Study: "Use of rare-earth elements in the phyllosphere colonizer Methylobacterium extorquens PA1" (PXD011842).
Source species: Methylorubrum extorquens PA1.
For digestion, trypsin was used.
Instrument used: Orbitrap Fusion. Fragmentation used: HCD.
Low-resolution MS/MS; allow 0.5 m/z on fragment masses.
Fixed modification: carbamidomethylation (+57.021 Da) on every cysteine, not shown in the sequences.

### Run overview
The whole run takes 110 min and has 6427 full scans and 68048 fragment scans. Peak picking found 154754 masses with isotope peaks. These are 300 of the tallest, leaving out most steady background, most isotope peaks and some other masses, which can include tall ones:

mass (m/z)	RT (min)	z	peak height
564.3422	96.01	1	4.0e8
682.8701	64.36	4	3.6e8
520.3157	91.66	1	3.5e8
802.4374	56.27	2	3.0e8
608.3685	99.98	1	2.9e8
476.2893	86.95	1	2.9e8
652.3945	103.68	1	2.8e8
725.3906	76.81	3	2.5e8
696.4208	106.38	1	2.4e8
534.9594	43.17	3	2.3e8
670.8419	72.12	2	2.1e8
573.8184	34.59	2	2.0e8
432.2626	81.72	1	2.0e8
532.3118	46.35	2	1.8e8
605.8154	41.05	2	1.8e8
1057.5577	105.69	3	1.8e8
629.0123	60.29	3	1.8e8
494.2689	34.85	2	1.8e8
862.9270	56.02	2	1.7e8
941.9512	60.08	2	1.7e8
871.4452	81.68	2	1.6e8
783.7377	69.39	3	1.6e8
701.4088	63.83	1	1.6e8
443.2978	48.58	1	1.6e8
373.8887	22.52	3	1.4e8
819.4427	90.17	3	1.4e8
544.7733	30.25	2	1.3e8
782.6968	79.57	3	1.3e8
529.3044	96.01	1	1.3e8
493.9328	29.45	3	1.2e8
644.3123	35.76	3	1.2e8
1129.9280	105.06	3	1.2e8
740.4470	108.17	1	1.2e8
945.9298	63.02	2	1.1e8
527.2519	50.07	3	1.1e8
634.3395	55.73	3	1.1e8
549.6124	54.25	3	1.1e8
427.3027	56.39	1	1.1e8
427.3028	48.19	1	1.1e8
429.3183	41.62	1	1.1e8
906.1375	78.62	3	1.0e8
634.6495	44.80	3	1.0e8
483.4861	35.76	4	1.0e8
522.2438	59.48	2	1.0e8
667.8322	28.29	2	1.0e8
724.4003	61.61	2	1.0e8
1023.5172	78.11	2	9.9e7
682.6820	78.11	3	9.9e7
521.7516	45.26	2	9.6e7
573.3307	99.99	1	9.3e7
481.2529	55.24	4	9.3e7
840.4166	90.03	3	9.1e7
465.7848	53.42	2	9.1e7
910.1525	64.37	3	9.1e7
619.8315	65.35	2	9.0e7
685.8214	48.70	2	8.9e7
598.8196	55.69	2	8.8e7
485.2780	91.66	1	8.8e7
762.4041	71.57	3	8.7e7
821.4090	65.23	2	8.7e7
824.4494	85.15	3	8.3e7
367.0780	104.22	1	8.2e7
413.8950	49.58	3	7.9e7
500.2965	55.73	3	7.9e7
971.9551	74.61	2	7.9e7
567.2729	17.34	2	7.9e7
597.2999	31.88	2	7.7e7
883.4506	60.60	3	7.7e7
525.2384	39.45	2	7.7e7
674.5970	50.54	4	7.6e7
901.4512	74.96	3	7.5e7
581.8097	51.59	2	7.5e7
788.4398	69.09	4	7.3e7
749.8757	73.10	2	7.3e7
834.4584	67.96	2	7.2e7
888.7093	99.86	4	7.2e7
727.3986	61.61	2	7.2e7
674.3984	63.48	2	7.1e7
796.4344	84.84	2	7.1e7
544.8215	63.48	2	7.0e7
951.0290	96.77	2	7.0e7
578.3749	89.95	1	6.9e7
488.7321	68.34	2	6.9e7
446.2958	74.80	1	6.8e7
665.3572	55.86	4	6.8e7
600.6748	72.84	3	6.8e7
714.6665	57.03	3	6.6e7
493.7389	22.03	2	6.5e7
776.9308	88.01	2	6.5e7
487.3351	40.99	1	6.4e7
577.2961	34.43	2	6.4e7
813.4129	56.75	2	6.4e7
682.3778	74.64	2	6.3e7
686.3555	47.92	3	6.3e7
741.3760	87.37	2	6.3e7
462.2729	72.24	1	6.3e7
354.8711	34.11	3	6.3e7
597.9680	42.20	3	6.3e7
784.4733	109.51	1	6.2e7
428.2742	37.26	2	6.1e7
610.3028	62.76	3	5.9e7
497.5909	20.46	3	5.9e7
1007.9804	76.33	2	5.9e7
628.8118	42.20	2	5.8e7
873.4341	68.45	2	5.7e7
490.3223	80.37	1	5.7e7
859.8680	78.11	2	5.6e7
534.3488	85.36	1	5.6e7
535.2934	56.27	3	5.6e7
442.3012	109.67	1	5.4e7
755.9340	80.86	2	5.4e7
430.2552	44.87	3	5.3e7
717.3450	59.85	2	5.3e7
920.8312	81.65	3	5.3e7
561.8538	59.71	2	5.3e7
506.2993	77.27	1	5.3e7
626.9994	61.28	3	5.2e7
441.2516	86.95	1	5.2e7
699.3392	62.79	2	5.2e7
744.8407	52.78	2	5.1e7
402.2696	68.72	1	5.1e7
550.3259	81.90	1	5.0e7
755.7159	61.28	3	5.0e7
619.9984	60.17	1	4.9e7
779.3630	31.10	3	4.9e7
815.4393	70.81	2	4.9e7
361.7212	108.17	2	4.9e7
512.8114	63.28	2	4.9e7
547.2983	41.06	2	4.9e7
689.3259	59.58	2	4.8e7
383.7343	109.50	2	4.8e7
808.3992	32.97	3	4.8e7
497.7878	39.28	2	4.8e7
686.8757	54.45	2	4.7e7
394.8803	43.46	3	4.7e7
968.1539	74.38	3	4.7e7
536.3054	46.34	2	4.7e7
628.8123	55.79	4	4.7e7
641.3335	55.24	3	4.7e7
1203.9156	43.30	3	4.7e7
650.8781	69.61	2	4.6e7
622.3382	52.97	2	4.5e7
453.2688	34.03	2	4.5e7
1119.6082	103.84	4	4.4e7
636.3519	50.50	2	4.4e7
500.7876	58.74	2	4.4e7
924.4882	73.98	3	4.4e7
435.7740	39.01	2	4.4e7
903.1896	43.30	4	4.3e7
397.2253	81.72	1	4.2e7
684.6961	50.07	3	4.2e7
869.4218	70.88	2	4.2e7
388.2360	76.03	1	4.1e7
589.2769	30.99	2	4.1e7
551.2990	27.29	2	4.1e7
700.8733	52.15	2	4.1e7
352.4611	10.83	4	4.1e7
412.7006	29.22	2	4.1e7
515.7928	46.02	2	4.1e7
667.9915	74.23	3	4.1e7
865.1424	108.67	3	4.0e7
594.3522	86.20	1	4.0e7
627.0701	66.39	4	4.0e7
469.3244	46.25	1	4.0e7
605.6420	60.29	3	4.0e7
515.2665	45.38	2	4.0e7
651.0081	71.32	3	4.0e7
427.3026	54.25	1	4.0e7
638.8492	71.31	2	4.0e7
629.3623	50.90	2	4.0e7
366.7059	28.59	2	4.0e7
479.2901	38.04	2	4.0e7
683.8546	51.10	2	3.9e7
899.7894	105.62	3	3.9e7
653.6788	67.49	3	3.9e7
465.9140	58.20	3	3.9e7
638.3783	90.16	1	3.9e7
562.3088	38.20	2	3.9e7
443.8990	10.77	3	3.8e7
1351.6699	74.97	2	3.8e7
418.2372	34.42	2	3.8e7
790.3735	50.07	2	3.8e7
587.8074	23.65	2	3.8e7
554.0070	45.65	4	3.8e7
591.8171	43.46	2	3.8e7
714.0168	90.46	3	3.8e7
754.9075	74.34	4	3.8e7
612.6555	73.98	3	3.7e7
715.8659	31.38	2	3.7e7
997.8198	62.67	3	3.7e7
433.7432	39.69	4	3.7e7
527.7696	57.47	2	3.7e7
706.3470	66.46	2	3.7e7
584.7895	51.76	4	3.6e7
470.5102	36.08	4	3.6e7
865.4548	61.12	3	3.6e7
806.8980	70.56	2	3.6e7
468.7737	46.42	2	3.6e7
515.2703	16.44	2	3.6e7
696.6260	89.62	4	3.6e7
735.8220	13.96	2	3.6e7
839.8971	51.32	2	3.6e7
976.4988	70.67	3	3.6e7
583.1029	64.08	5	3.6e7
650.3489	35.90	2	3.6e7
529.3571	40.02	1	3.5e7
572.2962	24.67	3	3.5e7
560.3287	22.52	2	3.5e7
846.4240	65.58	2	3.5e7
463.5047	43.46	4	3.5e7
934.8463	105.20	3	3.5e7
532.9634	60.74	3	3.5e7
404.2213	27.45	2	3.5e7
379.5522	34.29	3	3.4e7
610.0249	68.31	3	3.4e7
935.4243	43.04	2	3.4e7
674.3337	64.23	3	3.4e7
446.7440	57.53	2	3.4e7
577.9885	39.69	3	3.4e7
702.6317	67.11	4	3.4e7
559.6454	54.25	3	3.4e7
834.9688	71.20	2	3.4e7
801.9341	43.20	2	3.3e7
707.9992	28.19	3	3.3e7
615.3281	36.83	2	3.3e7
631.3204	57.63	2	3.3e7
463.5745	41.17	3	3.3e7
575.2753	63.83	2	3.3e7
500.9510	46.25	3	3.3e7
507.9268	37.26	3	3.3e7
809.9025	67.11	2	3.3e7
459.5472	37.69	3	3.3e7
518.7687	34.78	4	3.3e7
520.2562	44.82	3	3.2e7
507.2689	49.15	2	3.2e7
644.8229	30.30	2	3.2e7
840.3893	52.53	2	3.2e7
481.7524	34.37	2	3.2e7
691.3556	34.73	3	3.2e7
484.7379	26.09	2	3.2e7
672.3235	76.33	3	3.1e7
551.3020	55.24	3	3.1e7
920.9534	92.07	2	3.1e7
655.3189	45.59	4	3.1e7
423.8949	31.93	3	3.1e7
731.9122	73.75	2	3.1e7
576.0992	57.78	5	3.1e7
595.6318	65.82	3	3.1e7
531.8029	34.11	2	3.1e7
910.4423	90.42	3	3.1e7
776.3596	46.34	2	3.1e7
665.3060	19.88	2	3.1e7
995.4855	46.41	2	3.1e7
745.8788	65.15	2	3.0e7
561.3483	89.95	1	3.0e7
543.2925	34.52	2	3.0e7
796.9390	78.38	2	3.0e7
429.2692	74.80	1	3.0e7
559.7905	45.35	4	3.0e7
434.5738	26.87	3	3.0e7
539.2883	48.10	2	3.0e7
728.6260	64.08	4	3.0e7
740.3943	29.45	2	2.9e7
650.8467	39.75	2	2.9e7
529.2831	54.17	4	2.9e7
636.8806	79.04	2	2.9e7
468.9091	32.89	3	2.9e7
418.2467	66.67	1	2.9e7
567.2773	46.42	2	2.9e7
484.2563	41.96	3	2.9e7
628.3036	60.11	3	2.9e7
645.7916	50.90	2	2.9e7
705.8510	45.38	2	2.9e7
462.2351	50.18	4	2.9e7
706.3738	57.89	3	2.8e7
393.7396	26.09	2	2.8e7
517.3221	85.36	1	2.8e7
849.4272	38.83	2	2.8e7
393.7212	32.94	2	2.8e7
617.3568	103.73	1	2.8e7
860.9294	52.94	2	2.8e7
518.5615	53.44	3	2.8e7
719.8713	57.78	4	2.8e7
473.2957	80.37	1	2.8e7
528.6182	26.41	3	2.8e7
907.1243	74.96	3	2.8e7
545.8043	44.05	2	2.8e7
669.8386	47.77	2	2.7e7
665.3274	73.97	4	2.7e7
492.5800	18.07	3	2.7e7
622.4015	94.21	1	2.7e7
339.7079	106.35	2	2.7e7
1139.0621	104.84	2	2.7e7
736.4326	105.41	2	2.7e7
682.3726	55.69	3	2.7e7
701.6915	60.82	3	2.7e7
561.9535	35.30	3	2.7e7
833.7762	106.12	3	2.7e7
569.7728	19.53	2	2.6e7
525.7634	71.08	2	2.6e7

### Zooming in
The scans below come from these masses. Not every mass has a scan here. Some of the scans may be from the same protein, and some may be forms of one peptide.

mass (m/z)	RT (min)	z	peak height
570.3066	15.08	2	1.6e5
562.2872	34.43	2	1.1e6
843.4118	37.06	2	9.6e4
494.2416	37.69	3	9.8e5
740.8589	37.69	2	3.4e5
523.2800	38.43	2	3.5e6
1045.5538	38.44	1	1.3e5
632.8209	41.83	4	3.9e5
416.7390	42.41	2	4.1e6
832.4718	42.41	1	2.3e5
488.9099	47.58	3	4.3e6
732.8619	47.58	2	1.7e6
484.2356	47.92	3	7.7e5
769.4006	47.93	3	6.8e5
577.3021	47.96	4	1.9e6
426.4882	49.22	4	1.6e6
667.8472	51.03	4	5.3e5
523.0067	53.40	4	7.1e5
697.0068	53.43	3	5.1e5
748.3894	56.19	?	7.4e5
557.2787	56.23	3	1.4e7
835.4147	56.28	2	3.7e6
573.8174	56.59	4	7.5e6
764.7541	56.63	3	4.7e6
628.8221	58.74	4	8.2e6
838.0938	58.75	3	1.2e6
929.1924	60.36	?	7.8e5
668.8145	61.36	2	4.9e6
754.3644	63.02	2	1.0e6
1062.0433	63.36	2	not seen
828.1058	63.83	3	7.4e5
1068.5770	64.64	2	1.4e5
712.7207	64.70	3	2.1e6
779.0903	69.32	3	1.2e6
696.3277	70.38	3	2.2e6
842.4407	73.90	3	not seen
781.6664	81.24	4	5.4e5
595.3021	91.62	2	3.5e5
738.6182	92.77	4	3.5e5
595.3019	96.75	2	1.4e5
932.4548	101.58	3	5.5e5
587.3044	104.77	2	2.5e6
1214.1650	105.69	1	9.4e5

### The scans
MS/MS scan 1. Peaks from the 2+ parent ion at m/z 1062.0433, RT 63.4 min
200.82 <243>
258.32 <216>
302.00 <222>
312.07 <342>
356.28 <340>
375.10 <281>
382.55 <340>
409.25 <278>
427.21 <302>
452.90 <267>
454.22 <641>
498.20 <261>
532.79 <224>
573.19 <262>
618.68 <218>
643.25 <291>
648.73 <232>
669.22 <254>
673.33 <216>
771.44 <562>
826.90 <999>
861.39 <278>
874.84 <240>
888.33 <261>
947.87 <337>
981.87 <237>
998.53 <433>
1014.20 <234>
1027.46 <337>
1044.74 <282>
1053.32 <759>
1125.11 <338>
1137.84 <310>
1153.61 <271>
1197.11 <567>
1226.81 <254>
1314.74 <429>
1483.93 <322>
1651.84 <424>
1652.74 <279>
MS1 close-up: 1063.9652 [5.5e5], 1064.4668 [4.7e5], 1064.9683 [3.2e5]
Top hit: AASGGGAPAGLSLDQVKGFYEK, fairly high, 90%
Annotation: y5 (643.25), y6 (771.44), y8 (998.53), y10 (1226.81), y13 (1483.93), y15 (1651.84), y15++ (826.90), y19++ (947.87), b7-H2O (454.22), a10 (669.22), precursor-H2O++ (1053.32), y15 isotope (1652.74)

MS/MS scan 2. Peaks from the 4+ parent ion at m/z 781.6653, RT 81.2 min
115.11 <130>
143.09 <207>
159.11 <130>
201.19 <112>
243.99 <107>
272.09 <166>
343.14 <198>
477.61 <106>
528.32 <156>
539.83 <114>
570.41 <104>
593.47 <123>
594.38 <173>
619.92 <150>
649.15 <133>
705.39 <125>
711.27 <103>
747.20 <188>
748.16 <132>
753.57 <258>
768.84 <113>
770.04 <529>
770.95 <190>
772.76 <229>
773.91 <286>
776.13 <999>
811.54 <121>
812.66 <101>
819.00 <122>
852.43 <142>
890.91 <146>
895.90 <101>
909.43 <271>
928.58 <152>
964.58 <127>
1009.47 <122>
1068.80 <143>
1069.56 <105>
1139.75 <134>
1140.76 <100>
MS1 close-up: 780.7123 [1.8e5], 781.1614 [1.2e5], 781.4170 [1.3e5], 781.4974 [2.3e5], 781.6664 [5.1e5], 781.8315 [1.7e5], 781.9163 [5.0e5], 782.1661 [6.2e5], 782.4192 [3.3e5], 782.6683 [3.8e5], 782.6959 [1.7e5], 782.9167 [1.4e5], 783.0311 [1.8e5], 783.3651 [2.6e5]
Top hit: AAEAVEIVSVVGEKDLSTSVAGAEFAPHLAR, fairly high, 90%
Annotation: y5 (593.47), y7 (811.54), y11 (1139.75), y11++ (570.41), y12++ (619.92), b2 (143.09), b3 (272.09), b4 (343.14), b9-H2O (852.43), a2 (115.11), b11 or y10 (1068.80), y11 isotope (1140.76)

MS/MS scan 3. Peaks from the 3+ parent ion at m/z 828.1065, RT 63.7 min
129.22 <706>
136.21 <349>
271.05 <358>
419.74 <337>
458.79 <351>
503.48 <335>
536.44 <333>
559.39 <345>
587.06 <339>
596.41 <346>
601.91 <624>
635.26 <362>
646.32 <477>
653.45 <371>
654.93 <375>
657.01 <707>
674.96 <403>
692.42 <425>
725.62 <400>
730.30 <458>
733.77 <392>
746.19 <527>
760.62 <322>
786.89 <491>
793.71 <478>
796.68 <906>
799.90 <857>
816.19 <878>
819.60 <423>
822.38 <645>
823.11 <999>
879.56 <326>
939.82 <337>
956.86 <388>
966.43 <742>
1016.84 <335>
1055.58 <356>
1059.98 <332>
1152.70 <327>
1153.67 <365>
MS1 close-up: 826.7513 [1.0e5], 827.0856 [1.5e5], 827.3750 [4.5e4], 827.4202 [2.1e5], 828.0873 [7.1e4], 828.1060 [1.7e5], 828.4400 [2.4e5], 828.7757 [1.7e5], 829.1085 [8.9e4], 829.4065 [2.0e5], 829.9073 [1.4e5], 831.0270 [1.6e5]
Top hit: KLKPEEYQGGVTSVSNLGMFGIK, fairly high, 90%
Annotation: y9 (966.43), y11 (1152.70), y15++ (733.77), b5 (596.41), y8 or y17++ (879.56), precursor-H2O+++ (822.38), Y immonium (136.21)

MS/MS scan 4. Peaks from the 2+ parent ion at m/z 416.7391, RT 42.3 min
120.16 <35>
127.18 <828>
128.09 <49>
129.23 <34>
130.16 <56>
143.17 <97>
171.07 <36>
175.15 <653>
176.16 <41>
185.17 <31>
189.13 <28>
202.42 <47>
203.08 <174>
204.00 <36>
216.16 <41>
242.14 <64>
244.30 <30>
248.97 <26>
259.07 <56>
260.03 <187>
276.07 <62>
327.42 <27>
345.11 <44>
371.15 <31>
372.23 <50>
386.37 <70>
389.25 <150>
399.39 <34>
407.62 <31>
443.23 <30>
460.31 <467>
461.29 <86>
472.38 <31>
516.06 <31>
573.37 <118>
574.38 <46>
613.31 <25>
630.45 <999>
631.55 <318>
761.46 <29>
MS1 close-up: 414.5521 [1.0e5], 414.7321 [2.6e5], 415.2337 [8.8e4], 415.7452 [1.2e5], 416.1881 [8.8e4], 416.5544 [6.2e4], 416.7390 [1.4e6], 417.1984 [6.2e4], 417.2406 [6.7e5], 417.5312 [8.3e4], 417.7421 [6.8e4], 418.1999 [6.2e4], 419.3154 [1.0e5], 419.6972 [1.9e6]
Top hit: AMGLALTR, high, 99%
Annotation: y1 (175.15), y2 (276.07), y3 (389.25), y4 (460.31), y5 (573.37), y6 (630.45), y7 (761.46), b2 (203.08), b3 (260.03), y2-NH3 (259.07), y3-H2O (371.15), y4-NH3 (443.23), y6-NH3 (613.31), b2-H2O (185.17), b3-H2O (242.14), y4 isotope (461.29), y5 isotope (574.38), y6 isotope (631.55)

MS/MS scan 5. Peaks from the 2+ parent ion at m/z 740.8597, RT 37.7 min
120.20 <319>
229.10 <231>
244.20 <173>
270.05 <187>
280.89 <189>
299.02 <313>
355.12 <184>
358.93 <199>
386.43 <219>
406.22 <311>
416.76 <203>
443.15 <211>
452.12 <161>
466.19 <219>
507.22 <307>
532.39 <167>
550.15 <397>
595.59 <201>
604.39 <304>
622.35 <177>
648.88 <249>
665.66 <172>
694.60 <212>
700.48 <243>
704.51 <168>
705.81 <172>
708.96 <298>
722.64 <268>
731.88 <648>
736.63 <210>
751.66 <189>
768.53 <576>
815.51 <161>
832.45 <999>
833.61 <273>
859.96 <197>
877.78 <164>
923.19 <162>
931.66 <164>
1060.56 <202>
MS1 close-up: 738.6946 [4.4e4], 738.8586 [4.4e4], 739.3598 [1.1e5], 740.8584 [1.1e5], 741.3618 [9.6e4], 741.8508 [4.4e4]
Top hit: GSFEEVPLDGM(ox)RK, high, 99%
Annotation: y4 (507.22), y5 (622.35), y7 (832.45), y7++ (416.76), y8 (931.66), y8++ (466.19), y9 (1060.56), y10++ (595.59), b5 (550.15), precursor-H2O++ (731.88), F immonium (120.20), y7 isotope (833.61)

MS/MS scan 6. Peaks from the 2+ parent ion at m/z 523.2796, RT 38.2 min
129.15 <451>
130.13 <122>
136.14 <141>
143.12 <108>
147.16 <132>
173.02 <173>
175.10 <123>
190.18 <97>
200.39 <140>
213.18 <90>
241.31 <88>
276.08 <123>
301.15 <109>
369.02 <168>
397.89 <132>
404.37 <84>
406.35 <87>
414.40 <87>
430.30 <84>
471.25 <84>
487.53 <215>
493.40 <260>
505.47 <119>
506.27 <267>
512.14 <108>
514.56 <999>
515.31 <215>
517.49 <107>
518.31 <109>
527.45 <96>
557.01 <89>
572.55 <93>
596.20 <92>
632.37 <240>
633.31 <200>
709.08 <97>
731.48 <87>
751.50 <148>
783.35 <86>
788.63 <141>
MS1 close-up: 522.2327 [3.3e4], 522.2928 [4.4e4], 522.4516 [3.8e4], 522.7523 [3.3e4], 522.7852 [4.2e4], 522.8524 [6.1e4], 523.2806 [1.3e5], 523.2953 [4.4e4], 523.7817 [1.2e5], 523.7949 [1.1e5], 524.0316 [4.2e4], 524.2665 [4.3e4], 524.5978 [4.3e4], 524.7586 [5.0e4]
Top hit: QEGVDLSAVK, high, 99%
Annotation: y1 (147.16), y4 (404.37), y5 (517.49), y6 (632.37), y7 (731.48), y8 (788.63), b4 (414.40), y1-H2O (129.15), b2-NH3 (241.31), b8-NH3 (783.35), precursor-H2O++ (514.56)

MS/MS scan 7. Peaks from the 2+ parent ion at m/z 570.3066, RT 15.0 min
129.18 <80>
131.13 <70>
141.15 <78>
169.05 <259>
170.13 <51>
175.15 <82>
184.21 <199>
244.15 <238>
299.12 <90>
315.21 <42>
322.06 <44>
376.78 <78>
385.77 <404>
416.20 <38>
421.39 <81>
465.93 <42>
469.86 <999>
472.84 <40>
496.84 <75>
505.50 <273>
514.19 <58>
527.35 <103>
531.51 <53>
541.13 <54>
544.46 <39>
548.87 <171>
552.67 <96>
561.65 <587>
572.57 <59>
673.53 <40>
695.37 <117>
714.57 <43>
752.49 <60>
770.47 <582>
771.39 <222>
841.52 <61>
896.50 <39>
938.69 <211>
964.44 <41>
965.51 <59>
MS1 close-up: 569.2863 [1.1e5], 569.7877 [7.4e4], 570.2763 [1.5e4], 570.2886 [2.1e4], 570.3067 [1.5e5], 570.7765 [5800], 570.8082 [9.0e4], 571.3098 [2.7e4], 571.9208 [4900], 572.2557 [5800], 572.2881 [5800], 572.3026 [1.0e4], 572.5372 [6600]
Top hit: (carb)-SAPAPEKTAPK, fairly high, 90%
Annotation: y2 (244.15), y3 (315.21), y4 (416.20), y5 (544.46), y6 (673.53), y7 (770.47), y7++ (385.77), y8 (841.52), y8++ (421.39), y9 (938.69), y9++ (469.86), y10++ (505.50), b1 (131.13), b3 (299.12), b9 (896.50), y1-H2O (129.18), y5-NH3 (527.35), y7-H2O (752.49), y7-H2O++ (376.78), b2-H2O (184.21), a10 (965.51), precursor-H2O++ (561.65), y7 isotope (771.39)

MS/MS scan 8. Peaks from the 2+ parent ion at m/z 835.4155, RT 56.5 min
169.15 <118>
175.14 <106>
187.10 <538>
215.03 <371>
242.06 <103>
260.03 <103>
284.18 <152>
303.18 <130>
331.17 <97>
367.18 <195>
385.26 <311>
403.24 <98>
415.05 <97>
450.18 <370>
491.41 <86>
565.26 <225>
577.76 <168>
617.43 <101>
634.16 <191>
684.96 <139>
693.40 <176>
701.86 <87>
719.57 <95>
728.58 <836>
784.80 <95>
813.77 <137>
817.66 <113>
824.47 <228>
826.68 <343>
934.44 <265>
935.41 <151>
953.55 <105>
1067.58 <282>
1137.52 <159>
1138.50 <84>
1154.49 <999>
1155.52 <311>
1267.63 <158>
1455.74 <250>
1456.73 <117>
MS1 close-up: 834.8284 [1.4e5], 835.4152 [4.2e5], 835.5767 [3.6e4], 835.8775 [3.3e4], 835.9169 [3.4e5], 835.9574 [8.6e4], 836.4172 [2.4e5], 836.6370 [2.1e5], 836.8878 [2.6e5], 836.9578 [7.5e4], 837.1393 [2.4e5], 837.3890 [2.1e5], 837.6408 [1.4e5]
Top hit: TLSTISNEMKDFAGR, high, 99%
Annotation: y1 (175.14), y3 (303.18), y4 (450.18), y5 (565.26), y6 (693.40), y7 (824.47), y8 (953.55), y9 (1067.58), y10 (1154.49), y10++ (577.76), y11 (1267.63), y12++ (684.96), y13 (1455.74), y13++ (728.58), y14++ (784.80), b2 (215.03), b4 (403.24), y10-NH3 (1137.52), b3-H2O (284.18), b4-H2O (385.26), a2 (187.10), precursor-H2O++ (826.68), y10-NH3 isotope (1138.50), y10 isotope (1155.52), y13 isotope (1456.73)

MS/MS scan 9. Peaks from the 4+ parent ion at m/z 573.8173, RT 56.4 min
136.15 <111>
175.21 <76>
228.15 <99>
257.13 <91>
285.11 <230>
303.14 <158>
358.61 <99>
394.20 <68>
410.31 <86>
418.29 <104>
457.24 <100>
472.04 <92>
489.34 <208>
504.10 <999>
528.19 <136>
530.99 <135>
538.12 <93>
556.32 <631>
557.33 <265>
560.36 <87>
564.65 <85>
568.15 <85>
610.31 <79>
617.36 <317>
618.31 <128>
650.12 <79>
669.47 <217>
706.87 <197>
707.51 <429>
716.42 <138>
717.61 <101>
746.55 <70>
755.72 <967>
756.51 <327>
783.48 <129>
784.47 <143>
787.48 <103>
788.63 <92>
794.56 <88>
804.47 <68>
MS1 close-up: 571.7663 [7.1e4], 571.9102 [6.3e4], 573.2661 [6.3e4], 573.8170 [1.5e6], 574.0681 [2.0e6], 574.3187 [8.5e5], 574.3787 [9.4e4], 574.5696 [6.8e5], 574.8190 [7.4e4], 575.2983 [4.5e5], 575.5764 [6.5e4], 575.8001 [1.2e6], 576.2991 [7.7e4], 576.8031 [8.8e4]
Top hit: HFTAVINPPQSSILAVGAGEKR, high, 99%
Annotation: y1 (175.21), y2 (303.14), y4 (489.34), y5 (560.36), y6 (617.36), y7 (716.42), y8 (787.48), y8++ (394.20), y15++ (755.72), y15+++ (504.10), b2 (285.11), b4 (457.24), b5 (556.32), b6 (669.47), b7 (783.48), y13-NH3++ (650.12), y15-H2O++ (746.55), a2 (257.13), y14++ or b21+++ (706.87), b5 isotope (557.33), y6 isotope (618.31)

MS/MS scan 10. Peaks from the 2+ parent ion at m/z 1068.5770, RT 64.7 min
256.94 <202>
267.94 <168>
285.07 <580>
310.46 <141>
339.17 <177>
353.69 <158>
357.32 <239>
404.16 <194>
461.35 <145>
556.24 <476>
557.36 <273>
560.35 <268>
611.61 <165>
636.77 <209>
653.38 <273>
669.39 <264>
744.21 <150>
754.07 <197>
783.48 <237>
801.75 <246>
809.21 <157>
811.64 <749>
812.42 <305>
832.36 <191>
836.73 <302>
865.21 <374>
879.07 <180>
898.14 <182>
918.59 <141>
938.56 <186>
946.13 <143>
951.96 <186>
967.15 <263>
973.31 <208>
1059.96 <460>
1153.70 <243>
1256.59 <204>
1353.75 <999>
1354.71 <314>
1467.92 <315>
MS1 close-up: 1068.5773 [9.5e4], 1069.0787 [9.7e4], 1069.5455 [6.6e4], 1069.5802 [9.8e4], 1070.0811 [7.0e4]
Compared with scan 9, this peptide measures about 156.10 Da lighter. The peaks in common include scan 9's b2, b5, b6 and b7. Shifted by that mass: scan 9's y5 to 404.16 (y4 here), y6 to 461.35 (y5 here), y7 to 560.35 (y6 here).
Top hit: HFTAVINPPQSSILAVGAGEK, fairly high, 90%
Annotation: y4 (404.16), y5 (461.35), y6 (560.35), y8 (744.21), y13 (1256.59), y14 (1353.75), y15 (1467.92), b2 (285.07), b5 (556.24), b6 (669.39), b7 (783.48), precursor-H2O++ (1059.96), y14 isotope (1354.71)

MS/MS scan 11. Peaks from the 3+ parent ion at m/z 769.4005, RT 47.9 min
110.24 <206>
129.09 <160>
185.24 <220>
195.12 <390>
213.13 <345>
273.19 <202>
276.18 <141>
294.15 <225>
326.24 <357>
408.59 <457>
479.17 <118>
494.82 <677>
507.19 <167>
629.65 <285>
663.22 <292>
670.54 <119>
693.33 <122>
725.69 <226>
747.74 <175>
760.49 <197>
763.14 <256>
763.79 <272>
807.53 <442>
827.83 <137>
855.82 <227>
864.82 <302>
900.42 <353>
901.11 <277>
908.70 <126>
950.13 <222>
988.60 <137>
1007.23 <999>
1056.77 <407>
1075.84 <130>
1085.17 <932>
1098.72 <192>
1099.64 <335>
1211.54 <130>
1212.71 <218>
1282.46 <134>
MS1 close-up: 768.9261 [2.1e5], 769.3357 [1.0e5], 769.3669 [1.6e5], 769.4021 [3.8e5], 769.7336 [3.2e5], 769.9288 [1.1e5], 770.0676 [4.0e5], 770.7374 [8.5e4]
Top hit: HGVNVSVTNVPVDGDAAETLRR, fairly high, 90%
Annotation: y4++ (273.19), y9++ (494.82), y15++ (807.53), y17++ (900.42), y18++ (950.13), y19++ (1007.23), y20++ (1056.77), y21++ (1085.17), b2 (195.12), b3 (294.15), b5 (507.19), b7 (693.33), b9 (908.70), b3-H2O (276.18), y9 or b20++ (988.60), precursor-H2O+++ (763.79)

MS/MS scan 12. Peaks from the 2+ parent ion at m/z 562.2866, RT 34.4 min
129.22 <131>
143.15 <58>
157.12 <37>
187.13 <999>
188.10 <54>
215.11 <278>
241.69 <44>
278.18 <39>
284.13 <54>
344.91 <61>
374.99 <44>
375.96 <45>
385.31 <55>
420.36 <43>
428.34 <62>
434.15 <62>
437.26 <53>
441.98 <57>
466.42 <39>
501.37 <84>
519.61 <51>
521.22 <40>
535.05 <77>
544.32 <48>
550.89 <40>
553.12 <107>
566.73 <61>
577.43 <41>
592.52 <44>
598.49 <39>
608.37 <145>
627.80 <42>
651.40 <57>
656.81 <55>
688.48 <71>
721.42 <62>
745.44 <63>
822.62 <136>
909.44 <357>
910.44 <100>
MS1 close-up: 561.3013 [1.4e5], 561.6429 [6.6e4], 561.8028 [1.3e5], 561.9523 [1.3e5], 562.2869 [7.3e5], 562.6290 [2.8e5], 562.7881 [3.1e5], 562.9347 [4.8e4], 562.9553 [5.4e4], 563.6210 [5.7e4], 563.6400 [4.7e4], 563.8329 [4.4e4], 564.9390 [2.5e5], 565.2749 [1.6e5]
Against scan 8, this peptide measures about 546.26 Da lighter. The peaks in common include scan 8's b2. Moved by the same mass: that scan's y7 to 278.18 (y2 here), y9 to 521.22 (y4 here), y10 to 608.37 (y5 here), y11 to 721.42 (y6 here), y13 to 909.44 (y8 here).
Top hit: TLSTISNEMK, high, 99%
Annotation: y2 (278.18), y4 (521.22), y5 (608.37), y6 (721.42), y7 (822.62), y8 (909.44), b2 (215.11), y1-H2O (129.22), b3-H2O (284.13), b4-H2O (385.31), a2 (187.13), precursor-H2O++ (553.12), y8 isotope (910.44)

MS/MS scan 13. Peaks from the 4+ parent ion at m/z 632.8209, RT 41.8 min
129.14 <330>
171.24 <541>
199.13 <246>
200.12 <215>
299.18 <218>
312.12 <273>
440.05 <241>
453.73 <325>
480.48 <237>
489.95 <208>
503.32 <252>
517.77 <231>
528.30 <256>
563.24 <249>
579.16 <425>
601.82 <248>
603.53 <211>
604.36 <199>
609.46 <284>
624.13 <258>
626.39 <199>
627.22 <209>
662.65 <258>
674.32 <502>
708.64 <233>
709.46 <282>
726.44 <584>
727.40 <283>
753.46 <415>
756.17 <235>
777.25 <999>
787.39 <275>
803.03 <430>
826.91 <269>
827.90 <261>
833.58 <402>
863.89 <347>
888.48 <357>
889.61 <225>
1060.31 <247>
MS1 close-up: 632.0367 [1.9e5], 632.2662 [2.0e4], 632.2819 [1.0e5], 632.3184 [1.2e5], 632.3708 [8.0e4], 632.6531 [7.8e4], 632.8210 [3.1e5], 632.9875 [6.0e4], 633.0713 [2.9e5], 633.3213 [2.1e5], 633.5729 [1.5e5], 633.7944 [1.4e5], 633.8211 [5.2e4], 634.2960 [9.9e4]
Top hit: VVVKDGQPTVAQVM(ox)TATLSCDHR, high, 99%
Annotation: y2 (312.12), y5 (674.32), y6 (787.39), y7 (888.48), y8++ (480.48), y13++ (753.46), y14++ (803.03), y16+++ (601.82), b2 (199.13), b7 (726.44), a2 (171.24), b7 isotope (727.40), y7 isotope (889.61)

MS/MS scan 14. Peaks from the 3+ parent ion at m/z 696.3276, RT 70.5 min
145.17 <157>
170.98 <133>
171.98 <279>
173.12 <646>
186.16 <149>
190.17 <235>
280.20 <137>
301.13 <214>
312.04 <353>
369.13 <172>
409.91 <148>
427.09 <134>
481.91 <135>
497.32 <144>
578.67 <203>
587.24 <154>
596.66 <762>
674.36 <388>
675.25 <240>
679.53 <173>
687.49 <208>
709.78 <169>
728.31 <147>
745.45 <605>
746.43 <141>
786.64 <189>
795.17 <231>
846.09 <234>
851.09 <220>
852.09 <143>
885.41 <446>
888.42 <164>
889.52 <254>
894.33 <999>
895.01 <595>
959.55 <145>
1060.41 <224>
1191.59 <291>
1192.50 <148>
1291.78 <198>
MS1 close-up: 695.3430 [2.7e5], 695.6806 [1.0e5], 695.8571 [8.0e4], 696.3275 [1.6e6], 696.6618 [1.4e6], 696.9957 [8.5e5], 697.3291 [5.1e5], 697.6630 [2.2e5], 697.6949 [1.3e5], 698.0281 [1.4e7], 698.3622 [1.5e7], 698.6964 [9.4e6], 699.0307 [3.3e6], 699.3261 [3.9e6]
Compared with scan 13, this peptide measures about 441.29 Da lighter. The peaks in common include scan 13's y2, y5 and y7.
Top hit: DGQPTVAQVMTATLSCDHR, high, 99%
Annotation: y2 (312.04), y3 (427.09), y4 (587.24), y5 (674.36), y7 (888.42), y8 (959.55), y9 (1060.41), y10 (1191.59), y12++ (709.78), y13++ (745.45), y13+++ (497.32), y14++ (795.17), y16++ (894.33), b2 (173.12), b3 (301.13), a2 (145.17), y16+++ or y10++ (596.66), y16-H2O++ or y16-NH3++ (885.41), y10 isotope (1192.50)

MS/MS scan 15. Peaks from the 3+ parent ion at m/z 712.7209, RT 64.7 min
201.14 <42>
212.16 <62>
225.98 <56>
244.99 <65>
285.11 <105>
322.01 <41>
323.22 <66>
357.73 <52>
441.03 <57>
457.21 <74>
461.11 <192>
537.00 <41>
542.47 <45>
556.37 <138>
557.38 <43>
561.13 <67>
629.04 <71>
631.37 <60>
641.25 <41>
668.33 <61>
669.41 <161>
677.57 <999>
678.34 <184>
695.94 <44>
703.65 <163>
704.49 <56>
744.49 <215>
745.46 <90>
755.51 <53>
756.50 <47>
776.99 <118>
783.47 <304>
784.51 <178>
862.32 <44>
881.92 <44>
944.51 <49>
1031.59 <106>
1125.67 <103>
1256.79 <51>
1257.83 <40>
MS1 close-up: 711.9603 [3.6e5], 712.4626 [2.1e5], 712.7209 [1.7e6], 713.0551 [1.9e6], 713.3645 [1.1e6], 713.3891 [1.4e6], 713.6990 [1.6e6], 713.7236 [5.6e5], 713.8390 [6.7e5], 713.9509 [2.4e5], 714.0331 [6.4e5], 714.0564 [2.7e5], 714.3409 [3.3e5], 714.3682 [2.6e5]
Same neutral mass as scan 10, in a different charge state and at about the same time. Recurring here: that scan's b2, b5, b6, b7, y5, y8 and y13.
Top hit: HFTAVINPPQSSILAVGAGEK, high, 99%
Annotation: y5 (461.11), y7 (631.37), y8 (744.49), y10 (944.51), y11 (1031.59), y13 (1256.79), y13++ (629.04), y14++ (677.57), b2 (285.11), b4 (457.21), b5 (556.37), b6 (669.41), b7 (783.47), a7 (755.51), b5 isotope (557.38), y8 isotope (745.46), b7 isotope (784.51), y13 isotope (1257.83)

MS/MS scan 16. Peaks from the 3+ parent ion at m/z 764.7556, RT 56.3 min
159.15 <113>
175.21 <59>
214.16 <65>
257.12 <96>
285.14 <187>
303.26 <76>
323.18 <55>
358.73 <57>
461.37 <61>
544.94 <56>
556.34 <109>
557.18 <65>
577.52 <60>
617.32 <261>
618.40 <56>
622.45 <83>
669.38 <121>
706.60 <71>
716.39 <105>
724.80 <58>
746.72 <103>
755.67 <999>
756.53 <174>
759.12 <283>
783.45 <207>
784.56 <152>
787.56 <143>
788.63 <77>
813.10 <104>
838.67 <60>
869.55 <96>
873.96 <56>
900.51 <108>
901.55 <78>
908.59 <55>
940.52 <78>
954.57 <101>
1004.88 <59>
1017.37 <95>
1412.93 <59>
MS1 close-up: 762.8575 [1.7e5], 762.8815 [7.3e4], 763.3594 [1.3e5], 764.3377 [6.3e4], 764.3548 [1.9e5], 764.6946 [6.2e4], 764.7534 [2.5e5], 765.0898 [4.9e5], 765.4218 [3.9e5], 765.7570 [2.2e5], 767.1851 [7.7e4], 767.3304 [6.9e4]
The same neutral mass as scan 9, at another charge and at about the same time. Recurring here: that scan's b6, b7, y1, y2, y6, y7, y8 and y15++.
Top hit: HFTAVINPPQSSILAVGAGEKR, high, 99%
Annotation: y1 (175.21), y2 (303.26), y6 (617.32), y7 (716.39), y7++ (358.73), y8 (787.56), y9 (900.51), y14 (1412.93), y15++ (755.67), y20++ (1004.88), b2 (285.14), b5 (556.34), b6 (669.38), b7 (783.45), b16++ (838.67), a2 (257.12), y15-H2O++ or y15-NH3++ (746.72), precursor-H2O+++ (759.12), y6 isotope (618.40), y8 isotope (788.63), y9 isotope (901.55)

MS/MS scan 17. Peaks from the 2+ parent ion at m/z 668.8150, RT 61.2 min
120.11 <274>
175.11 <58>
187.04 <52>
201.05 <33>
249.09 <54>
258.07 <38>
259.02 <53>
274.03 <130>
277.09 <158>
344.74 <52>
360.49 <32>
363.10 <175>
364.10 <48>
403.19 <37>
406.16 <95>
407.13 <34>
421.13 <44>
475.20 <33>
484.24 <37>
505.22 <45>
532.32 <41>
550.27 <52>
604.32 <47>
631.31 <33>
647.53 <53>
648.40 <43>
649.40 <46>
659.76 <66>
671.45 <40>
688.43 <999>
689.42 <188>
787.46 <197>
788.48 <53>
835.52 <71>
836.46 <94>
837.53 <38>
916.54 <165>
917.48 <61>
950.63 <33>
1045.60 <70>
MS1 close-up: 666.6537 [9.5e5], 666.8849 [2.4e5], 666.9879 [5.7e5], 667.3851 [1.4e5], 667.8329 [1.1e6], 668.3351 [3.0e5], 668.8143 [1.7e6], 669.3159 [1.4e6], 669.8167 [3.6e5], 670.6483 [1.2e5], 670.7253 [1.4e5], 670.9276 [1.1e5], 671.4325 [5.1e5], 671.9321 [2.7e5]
Against scan 5, this peptide measures about 144.09 Da lighter. Recurring here: that scan's b5. Shifted by that mass, divided by the ion's charge: that scan's y4 to 363.10 (y3 here), y7 to 688.43 (y6 here), y7++ to 344.74 (y6++ here), y8 to 787.46 (y7 here), y9 to 916.54 (y8 here).
Top hit: GSFEEVPLDGMR, high, 99%
Annotation: y1 (175.11), y3 (363.10), y6 (688.43), y6++ (344.74), y7 (787.46), y8 (916.54), y9 (1045.60), b4 (421.13), b5 (550.27), b6 (649.40), y6-NH3 (671.45), b4-H2O (403.19), b5-H2O (532.32), b6-H2O (631.31), F immonium (120.11), y3 isotope (364.10), y6 isotope (689.42), y7 isotope (788.48), y8 isotope (917.48)

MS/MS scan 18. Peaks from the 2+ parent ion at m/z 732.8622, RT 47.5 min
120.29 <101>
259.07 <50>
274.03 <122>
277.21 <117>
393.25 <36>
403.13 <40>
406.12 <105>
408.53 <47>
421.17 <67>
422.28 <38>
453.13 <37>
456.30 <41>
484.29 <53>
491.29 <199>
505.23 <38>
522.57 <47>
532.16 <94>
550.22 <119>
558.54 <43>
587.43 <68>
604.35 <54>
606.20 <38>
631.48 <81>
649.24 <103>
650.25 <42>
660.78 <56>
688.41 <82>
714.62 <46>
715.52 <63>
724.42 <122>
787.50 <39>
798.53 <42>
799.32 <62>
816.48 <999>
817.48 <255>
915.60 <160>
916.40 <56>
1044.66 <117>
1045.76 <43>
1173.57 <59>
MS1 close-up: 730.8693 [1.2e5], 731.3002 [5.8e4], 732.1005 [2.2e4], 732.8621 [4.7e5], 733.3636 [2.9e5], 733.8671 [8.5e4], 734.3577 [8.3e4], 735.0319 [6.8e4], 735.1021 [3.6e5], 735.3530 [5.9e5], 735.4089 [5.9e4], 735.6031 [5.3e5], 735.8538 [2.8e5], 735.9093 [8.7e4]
Relative to scan 5, this peptide measures about 15.99 Da lighter. Recurring here: scan 5's b5. Moved by the same mass: scan 5's y4 to 491.29, y5 to 606.20, y7 to 816.48, y8 to 915.60, y9 to 1044.66.
Top hit: GSFEEVPLDGMRK, high, 99%
Annotation: y4 (491.29), y5 (606.20), y7 (816.48), y8 (915.60), y9 (1044.66), y10 (1173.57), y10++ (587.43), y11++ (660.78), b4 (421.17), b5 (550.22), b6 (649.24), y7-H2O (798.53), y7-NH3 (799.32), b3-H2O (274.03), b4-H2O (403.13), b5-H2O (532.16), a4 (393.25), F immonium (120.29), b6 isotope (650.25), y7 isotope (817.48), y9 isotope (1045.76)

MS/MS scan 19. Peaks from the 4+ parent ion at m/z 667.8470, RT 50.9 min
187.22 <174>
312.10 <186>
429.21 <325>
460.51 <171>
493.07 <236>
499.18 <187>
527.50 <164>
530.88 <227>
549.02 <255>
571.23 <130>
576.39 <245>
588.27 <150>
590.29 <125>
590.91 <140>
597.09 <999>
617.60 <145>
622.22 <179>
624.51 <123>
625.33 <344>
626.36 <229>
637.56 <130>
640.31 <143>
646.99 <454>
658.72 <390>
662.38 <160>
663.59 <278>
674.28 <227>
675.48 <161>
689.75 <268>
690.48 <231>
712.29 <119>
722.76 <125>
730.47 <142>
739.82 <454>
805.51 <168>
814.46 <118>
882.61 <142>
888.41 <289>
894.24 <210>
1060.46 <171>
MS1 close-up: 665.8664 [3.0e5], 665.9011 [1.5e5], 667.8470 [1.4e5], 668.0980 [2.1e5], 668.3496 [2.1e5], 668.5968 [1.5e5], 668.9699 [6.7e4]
Compared with scan 14, the neutral mass is about 581.40 Da heavier. Shared peaks include scan 14's y2, y5, y7, y9 and y16++.
Top hit: RVVVKDGQPTVAQVMTATLSCDHR, fairly high, 90%
Annotation: y2 (312.10), y5 (674.28), y7 (888.41), y9 (1060.46), y16++ (894.24), b13++ (689.75), b13+++ (460.51), b14++ (739.82), b14-H2O++ (730.47), b11++ or y16-H2O+++ (590.29), precursor-H2O++++ (663.59)

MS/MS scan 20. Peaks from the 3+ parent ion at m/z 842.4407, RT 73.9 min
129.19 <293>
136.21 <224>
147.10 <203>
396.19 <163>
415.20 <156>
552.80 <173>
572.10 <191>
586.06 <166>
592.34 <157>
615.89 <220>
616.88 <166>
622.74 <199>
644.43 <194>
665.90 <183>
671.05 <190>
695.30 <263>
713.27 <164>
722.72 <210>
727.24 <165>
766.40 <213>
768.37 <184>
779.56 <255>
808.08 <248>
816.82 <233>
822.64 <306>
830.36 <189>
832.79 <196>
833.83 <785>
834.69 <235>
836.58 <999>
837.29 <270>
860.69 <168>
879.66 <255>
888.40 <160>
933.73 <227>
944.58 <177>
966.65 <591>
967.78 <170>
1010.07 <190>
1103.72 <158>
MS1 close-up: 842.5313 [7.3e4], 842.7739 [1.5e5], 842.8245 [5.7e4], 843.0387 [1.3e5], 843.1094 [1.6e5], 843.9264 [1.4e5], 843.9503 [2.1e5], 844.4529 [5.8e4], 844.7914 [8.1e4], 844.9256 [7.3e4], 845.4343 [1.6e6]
Top hit: unassigned

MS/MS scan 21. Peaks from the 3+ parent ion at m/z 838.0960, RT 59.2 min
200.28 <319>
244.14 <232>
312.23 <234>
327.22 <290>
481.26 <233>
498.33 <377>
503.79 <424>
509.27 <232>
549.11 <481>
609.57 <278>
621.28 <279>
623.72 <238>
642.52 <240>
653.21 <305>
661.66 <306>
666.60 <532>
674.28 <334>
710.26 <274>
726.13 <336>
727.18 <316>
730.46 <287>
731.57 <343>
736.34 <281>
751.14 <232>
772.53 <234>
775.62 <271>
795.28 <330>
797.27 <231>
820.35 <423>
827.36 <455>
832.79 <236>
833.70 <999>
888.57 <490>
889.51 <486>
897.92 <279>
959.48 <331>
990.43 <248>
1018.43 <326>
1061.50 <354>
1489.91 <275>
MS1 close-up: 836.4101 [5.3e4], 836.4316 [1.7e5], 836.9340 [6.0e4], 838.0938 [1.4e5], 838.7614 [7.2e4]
Relative to scan 13, this peptide measures about 15.99 Da lighter. The peaks in common include scan 13's y2, y5 and y7. Shifted by that mass, divided by the ion's charge: that scan's y14++ to 795.28.
Top hit: VVVKDGQPTVAQVMTATLSCDHR, fairly high, 90%
Annotation: y2 (312.23), y5 (674.28), y7 (888.57), y8 (959.48), y12++ (710.26), y13 (1489.91), y14++ (795.28), y21+++ (772.53), b13++ (661.66), y13-H2O++ (736.34)

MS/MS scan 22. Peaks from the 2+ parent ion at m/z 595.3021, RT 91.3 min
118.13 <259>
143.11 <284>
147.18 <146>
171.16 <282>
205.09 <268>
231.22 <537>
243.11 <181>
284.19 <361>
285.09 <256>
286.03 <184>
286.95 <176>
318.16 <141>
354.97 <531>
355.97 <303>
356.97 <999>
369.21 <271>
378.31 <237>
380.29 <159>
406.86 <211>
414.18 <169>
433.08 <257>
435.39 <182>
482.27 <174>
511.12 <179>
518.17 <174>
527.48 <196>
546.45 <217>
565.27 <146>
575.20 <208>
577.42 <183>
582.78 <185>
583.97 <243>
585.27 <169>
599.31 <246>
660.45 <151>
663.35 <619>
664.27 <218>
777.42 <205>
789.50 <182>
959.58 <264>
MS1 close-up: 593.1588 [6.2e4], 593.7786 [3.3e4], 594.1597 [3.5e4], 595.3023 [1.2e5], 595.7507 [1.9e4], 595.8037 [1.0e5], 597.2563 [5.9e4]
Top hit: GLIENPMGM(ox)LV, medium, 80%; else GLIENPM(ox)GMLV, very low, 15%
The site of the modification is ambiguous.
Annotation (best match): y1 (118.13), y2 (231.22), y3 (378.31), y4 (435.39), y6 (663.35), y7 (777.42), b2 (171.16), b3 (284.19), b5 (527.48), b9 (959.58), a2 (143.11), y6 isotope (664.27)

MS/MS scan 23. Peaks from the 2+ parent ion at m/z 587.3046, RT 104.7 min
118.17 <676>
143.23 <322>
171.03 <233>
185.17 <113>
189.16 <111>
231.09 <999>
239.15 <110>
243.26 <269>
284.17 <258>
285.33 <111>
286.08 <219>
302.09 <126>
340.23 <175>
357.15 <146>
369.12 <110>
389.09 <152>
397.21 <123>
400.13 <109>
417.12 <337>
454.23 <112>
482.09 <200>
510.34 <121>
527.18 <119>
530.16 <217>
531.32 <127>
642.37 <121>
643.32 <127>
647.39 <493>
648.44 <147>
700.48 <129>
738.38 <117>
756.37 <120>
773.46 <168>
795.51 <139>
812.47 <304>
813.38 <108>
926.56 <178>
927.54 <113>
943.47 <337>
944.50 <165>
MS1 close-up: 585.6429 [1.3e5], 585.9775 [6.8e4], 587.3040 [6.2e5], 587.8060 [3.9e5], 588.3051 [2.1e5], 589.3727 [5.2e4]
Top hit: GLIENPMGMLV, high, 99%
Annotation: y1 (118.17), y2 (231.09), y6 (647.39), b2 (171.03), b3 (284.17), b5 (527.18), b8 (812.47), b9 (943.47), b5-NH3 (510.34), b7-NH3 (738.38), b8-NH3 (795.51), b9-NH3 (926.56), a2 (143.23), y6 isotope (648.44), b8 isotope (813.38), b9-NH3 isotope (927.54), b9 isotope (944.50)

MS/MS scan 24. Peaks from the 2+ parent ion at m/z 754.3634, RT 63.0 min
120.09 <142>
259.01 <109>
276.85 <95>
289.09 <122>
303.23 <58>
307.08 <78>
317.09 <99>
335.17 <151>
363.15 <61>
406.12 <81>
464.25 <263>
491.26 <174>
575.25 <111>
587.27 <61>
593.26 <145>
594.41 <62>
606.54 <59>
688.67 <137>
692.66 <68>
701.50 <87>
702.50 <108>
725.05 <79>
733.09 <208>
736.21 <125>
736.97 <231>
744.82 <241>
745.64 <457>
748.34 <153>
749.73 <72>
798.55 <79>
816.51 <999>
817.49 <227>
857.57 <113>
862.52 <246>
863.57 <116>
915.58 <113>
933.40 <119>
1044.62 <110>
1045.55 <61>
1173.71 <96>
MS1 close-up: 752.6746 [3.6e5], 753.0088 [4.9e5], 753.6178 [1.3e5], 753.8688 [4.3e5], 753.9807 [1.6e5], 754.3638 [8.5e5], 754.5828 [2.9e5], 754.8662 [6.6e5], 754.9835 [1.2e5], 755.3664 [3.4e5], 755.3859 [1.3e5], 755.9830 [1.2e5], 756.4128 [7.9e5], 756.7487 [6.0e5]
Against scan 18, this peptide measures about 43.00 Da heavier. The peaks in common include that scan's y4, y5, y7, y8, y9, y10 and y10++. Shifted by that mass: that scan's b4 to 464.25, b5 to 593.26.
Top hit: (carb)-GSFEEVPLDGMRK, fairly high, 85%
Annotation: y2 (303.23), y4 (491.26), y5 (606.54), y7 (816.51), y8 (915.58), y9 (1044.62), y10 (1173.71), y10++ (587.27), b3 (335.17), b4 (464.25), b5 (593.26), y6-H2O (701.50), y6-NH3 (702.50), y7-H2O (798.55), b3-H2O (317.09), b5-H2O (575.25), a3 (307.08), precursor-H2O++ (745.64), F immonium (120.09), b5 isotope (594.41), y7 isotope (817.49), y9 isotope (1045.55)

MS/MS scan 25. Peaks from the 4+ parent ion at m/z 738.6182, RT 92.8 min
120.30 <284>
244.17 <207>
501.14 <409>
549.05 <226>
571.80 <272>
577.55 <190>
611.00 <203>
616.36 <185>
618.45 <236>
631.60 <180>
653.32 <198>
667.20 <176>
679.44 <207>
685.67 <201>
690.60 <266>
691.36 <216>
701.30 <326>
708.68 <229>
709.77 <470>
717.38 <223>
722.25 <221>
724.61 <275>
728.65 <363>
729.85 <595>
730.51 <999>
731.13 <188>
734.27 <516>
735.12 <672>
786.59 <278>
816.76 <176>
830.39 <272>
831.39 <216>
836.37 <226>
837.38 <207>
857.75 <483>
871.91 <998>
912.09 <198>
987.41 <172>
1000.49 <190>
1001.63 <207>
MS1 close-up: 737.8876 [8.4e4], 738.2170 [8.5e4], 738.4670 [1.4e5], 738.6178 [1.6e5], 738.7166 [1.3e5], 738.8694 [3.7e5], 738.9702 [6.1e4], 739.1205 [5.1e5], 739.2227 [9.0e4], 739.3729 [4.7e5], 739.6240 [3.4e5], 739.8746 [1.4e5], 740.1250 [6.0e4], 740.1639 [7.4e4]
Top hit: no confident match

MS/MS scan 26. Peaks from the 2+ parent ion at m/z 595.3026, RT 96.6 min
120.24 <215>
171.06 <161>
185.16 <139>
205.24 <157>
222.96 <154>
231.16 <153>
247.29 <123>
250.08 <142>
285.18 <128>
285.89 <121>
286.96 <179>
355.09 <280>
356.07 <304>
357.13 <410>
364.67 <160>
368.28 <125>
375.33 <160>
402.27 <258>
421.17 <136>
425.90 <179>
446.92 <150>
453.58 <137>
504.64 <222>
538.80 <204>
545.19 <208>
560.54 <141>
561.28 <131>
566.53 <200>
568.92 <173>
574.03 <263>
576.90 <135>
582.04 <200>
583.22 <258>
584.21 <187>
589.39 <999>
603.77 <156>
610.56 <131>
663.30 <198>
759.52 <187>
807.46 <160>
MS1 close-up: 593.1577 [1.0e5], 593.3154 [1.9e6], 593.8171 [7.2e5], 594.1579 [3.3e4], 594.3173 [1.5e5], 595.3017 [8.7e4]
Compared with scan 23, the neutral mass is about 16.00 Da heavier. The peaks in common include that scan's b2 and y2. Moved by the same mass: scan 23's y6 to 663.30.
Top hit: GLIENPM(ox)GMLV, low, 55%; else GLIENPMGM(ox)LV, very low, 35%
The site of the modification is ambiguous.
Annotation (best match): y2 (231.16), y6 (663.30), b2 (171.06)

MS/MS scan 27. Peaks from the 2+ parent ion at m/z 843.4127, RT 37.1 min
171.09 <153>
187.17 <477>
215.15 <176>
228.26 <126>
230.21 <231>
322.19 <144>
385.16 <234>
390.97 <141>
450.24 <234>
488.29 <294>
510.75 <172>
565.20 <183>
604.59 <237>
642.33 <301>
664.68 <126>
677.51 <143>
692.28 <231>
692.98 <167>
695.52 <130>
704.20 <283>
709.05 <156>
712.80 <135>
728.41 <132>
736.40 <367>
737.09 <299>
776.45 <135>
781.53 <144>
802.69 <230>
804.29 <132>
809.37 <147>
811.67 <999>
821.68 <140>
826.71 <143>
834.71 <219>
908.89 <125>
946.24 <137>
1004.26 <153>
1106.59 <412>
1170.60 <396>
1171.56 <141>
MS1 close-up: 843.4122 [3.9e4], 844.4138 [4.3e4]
Against scan 8, this peptide measures about 15.99 Da heavier. Recurring here: that scan's b2, y4 and y5. Moved by the same mass, divided by the ion's charge: scan 8's y10 to 1170.60, y12++ to 692.98, y13++ to 736.40.
Top hit: TLSTISNEM(ox)KDFAGR, high, 99%
Annotation: y4 (450.24), y5 (565.20), y10 (1170.60), y11++ (642.33), y12++ (692.98), y13++ (736.40), b2 (215.15), b4-H2O (385.16), a2 (187.17), a5 (488.29), precursor-H2O++ (834.71), y10 isotope (1171.56)

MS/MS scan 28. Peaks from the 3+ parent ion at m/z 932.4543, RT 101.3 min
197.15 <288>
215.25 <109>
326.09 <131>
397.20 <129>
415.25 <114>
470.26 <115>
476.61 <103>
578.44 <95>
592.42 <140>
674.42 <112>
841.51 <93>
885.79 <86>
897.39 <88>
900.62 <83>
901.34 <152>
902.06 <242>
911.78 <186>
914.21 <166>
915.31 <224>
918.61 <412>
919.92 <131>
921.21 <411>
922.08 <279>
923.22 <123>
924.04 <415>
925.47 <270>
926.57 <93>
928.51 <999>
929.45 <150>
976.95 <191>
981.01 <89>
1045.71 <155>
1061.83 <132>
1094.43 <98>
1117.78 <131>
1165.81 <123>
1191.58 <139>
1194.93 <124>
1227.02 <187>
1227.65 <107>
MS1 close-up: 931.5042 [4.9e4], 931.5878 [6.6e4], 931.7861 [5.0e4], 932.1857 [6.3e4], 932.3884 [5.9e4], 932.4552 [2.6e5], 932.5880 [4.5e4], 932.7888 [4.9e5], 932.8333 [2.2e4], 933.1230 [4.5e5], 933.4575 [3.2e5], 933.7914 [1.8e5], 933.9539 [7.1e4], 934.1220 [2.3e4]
Top hit: LTEAMQVAPHFYLTVDCELDALMK, fairly high, 90%
Annotation: y9 (1094.43), y16++ (976.95), y18++ (1061.83), y21++ (1227.02), b2 (215.25), b4 (415.25), b6 (674.42), b2-H2O (197.15), b3-H2O (326.09), b4-H2O (397.20)

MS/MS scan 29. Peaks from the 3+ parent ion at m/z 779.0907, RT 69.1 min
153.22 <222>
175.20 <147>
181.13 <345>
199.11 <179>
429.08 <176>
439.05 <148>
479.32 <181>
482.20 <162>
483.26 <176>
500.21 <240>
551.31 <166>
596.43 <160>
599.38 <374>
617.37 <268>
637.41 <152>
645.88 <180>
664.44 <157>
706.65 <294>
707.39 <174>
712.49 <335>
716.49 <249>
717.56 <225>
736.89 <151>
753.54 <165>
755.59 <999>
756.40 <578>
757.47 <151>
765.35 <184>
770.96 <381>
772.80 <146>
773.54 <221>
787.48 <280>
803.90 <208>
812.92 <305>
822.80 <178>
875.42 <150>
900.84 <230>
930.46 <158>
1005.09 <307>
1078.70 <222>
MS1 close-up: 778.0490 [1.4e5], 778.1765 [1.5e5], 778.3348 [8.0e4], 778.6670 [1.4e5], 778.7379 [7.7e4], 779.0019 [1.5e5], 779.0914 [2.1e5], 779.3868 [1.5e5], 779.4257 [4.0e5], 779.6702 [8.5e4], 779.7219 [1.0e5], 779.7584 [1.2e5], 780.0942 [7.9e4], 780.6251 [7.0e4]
Relative to scan 16, the neutral mass is about 43.01 Da heavier. Recurring here: scan 16's y1, y6, y7, y8 and y15++. Moved by the same mass: scan 16's b5 to 599.38, b6 to 712.49.
Top hit: (carb)-HFTAVINPPQSSILAVGAGEKR, fairly high, 90%
Annotation: y1 (175.20), y6 (617.37), y7 (716.49), y8 (787.48), y11++ (551.31), y14++ (707.39), y15++ (755.59), y16++ (812.92), b1 (181.13), b4 (500.21), b5 (599.38), b6 (712.49), b4-H2O (482.20), a1 (153.22), precursor-H2O+++ (773.54)

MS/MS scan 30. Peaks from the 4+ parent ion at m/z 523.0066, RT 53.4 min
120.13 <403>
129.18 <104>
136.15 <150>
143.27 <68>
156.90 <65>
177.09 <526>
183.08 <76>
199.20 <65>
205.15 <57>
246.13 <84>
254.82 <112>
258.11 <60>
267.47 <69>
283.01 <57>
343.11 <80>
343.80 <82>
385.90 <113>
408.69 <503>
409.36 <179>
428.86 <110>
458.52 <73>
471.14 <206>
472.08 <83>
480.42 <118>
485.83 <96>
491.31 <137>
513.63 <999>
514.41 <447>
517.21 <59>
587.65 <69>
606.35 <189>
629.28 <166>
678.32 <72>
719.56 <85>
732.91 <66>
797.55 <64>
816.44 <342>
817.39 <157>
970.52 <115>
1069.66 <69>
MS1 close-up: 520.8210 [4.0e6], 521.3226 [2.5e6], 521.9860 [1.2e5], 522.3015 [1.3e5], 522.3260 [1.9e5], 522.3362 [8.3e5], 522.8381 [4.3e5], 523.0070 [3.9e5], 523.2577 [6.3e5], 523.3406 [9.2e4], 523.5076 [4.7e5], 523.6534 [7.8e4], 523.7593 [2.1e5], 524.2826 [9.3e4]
Against scan 18, this peptide measures about 624.29 Da heavier. The peaks in common include that scan's y4, y5 and y7.
Top hit: GFYEKGSFEEVPLDGMRK, high, 99%
Annotation: y4 (491.31), y4++ (246.13), y5 (606.35), y6 (719.56), y7 (816.44), y7++ (408.69), y13++ (732.91), y16+++ (629.28), y17+++ (678.32), b2 (205.15), y1-H2O (129.18), a2 (177.09), F immonium (120.13), Y immonium (136.15), y7 isotope (817.39)

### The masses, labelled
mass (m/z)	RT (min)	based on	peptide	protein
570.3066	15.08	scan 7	(carb)-SAPAPEKTAPK	Acetyltransferase component of pyruvate dehydrogenase complex (B7KRB9)
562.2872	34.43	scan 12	TLSTISNEMK	Acetyltransferase component of pyruvate dehydrogenase complex (B7KRB9)
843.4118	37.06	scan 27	TLSTISNEM(ox)KDFAGR	Acetyltransferase component of pyruvate dehydrogenase complex (B7KRB9)
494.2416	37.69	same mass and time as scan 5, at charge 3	GSFEEVPLDGM(ox)RK	Acetyltransferase component of pyruvate dehydrogenase complex (B7KRB9)
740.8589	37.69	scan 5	GSFEEVPLDGM(ox)RK	Acetyltransferase component of pyruvate dehydrogenase complex (B7KRB9)
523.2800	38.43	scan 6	QEGVDLSAVK	Acetyltransferase component of pyruvate dehydrogenase complex (B7KRB9)
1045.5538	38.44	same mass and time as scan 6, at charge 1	QEGVDLSAVK	Acetyltransferase component of pyruvate dehydrogenase complex (B7KRB9)
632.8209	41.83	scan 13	VVVKDGQPTVAQVM(ox)TATLSCDHR	Acetyltransferase component of pyruvate dehydrogenase complex (B7KRB9)
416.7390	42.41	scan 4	AMGLALTR	Acetyltransferase component of pyruvate dehydrogenase complex (B7KRB9)
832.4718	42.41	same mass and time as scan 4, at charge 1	AMGLALTR	Acetyltransferase component of pyruvate dehydrogenase complex (B7KRB9)
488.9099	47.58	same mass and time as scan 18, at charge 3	GSFEEVPLDGMRK	Acetyltransferase component of pyruvate dehydrogenase complex (B7KRB9)
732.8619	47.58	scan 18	GSFEEVPLDGMRK	Acetyltransferase component of pyruvate dehydrogenase complex (B7KRB9)
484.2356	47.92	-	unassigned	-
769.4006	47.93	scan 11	HGVNVSVTNVPVDGDAAETLRR	Universal stress protein (A0AAX3WDP9)
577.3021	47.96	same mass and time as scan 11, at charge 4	HGVNVSVTNVPVDGDAAETLRR	Universal stress protein (A0AAX3WDP9)
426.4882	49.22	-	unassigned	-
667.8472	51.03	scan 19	RVVVKDGQPTVAQVMTATLSCDHR	Acetyltransferase component of pyruvate dehydrogenase complex (B7KRB9)
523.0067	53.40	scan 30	GFYEKGSFEEVPLDGMRK	Acetyltransferase component of pyruvate dehydrogenase complex (B7KRB9)
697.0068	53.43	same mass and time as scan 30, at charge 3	GFYEKGSFEEVPLDGMRK	Acetyltransferase component of pyruvate dehydrogenase complex (B7KRB9)
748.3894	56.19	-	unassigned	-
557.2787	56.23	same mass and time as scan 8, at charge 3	TLSTISNEMKDFAGR	Acetyltransferase component of pyruvate dehydrogenase complex (B7KRB9)
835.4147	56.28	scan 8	TLSTISNEMKDFAGR	Acetyltransferase component of pyruvate dehydrogenase complex (B7KRB9)
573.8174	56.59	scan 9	HFTAVINPPQSSILAVGAGEKR	Acetyltransferase component of pyruvate dehydrogenase complex (B7KRB9)
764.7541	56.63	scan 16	HFTAVINPPQSSILAVGAGEKR	Acetyltransferase component of pyruvate dehydrogenase complex (B7KRB9)
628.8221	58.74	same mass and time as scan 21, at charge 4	VVVKDGQPTVAQVMTATLSCDHR	Acetyltransferase component of pyruvate dehydrogenase complex (B7KRB9)
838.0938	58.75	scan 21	VVVKDGQPTVAQVMTATLSCDHR	Acetyltransferase component of pyruvate dehydrogenase complex (B7KRB9)
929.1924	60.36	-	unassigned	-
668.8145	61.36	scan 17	GSFEEVPLDGMR	Acetyltransferase component of pyruvate dehydrogenase complex (B7KRB9)
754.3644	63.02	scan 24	(carb)-GSFEEVPLDGMRK	Acetyltransferase component of pyruvate dehydrogenase complex (B7KRB9)
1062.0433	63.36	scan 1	AASGGGAPAGLSLDQVKGFYEK	Acetyltransferase component of pyruvate dehydrogenase complex (B7KRB9)
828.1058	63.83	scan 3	KLKPEEYQGGVTSVSNLGMFGIK	Acetyltransferase component of pyruvate dehydrogenase complex (B7KRB9)
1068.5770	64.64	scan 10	HFTAVINPPQSSILAVGAGEK	Acetyltransferase component of pyruvate dehydrogenase complex (B7KRB9)
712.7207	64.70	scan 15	HFTAVINPPQSSILAVGAGEK	Acetyltransferase component of pyruvate dehydrogenase complex (B7KRB9)
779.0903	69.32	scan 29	(carb)-HFTAVINPPQSSILAVGAGEKR	Acetyltransferase component of pyruvate dehydrogenase complex (B7KRB9)
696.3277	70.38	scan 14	DGQPTVAQVMTATLSCDHR	Acetyltransferase component of pyruvate dehydrogenase complex (B7KRB9)
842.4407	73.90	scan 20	unassigned	-
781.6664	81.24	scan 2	AAEAVEIVSVVGEKDLSTSVAGAEFAPHLAR	Universal stress protein (A0AAX3WDP9)
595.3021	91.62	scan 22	GLIENPMGM(ox)LV (site uncertain)	Acetyltransferase component of pyruvate dehydrogenase complex (B7KRB9)
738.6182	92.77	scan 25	unassigned	-
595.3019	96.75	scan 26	GLIENPM(ox)GMLV (site uncertain)	Acetyltransferase component of pyruvate dehydrogenase complex (B7KRB9)
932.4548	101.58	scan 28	LTEAMQVAPHFYLTVDCELDALMK	Acetyltransferase component of pyruvate dehydrogenase complex (B7KRB9)
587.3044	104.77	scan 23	GLIENPMGMLV	Acetyltransferase component of pyruvate dehydrogenase complex (B7KRB9)
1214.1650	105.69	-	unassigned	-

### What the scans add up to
- Scans 1, 3, 4, 5, 6, 7, 8, 9, 10, 12, 13, 14, 15, 16, 17, 18, 19, 21, 22, 23, 24, 26, 27, 28, 29 and 30: 17 peptides of Acetyltransferase component of pyruvate dehydrogenase complex (Mchl_3017, B7KRB9, Methylorubrum extorquens). These scans cover residues 157-166, 204-249, 255-278, 308-315, 358-372, 377-444 and 460-470 of its 470 residues.
- Scans 2 and 11: 2 peptides of Universal stress protein (KEC54_19260, A0AAX3WDP9, Methylorubrum extorquens). These scans cover residues 190-242 of its 286 residues.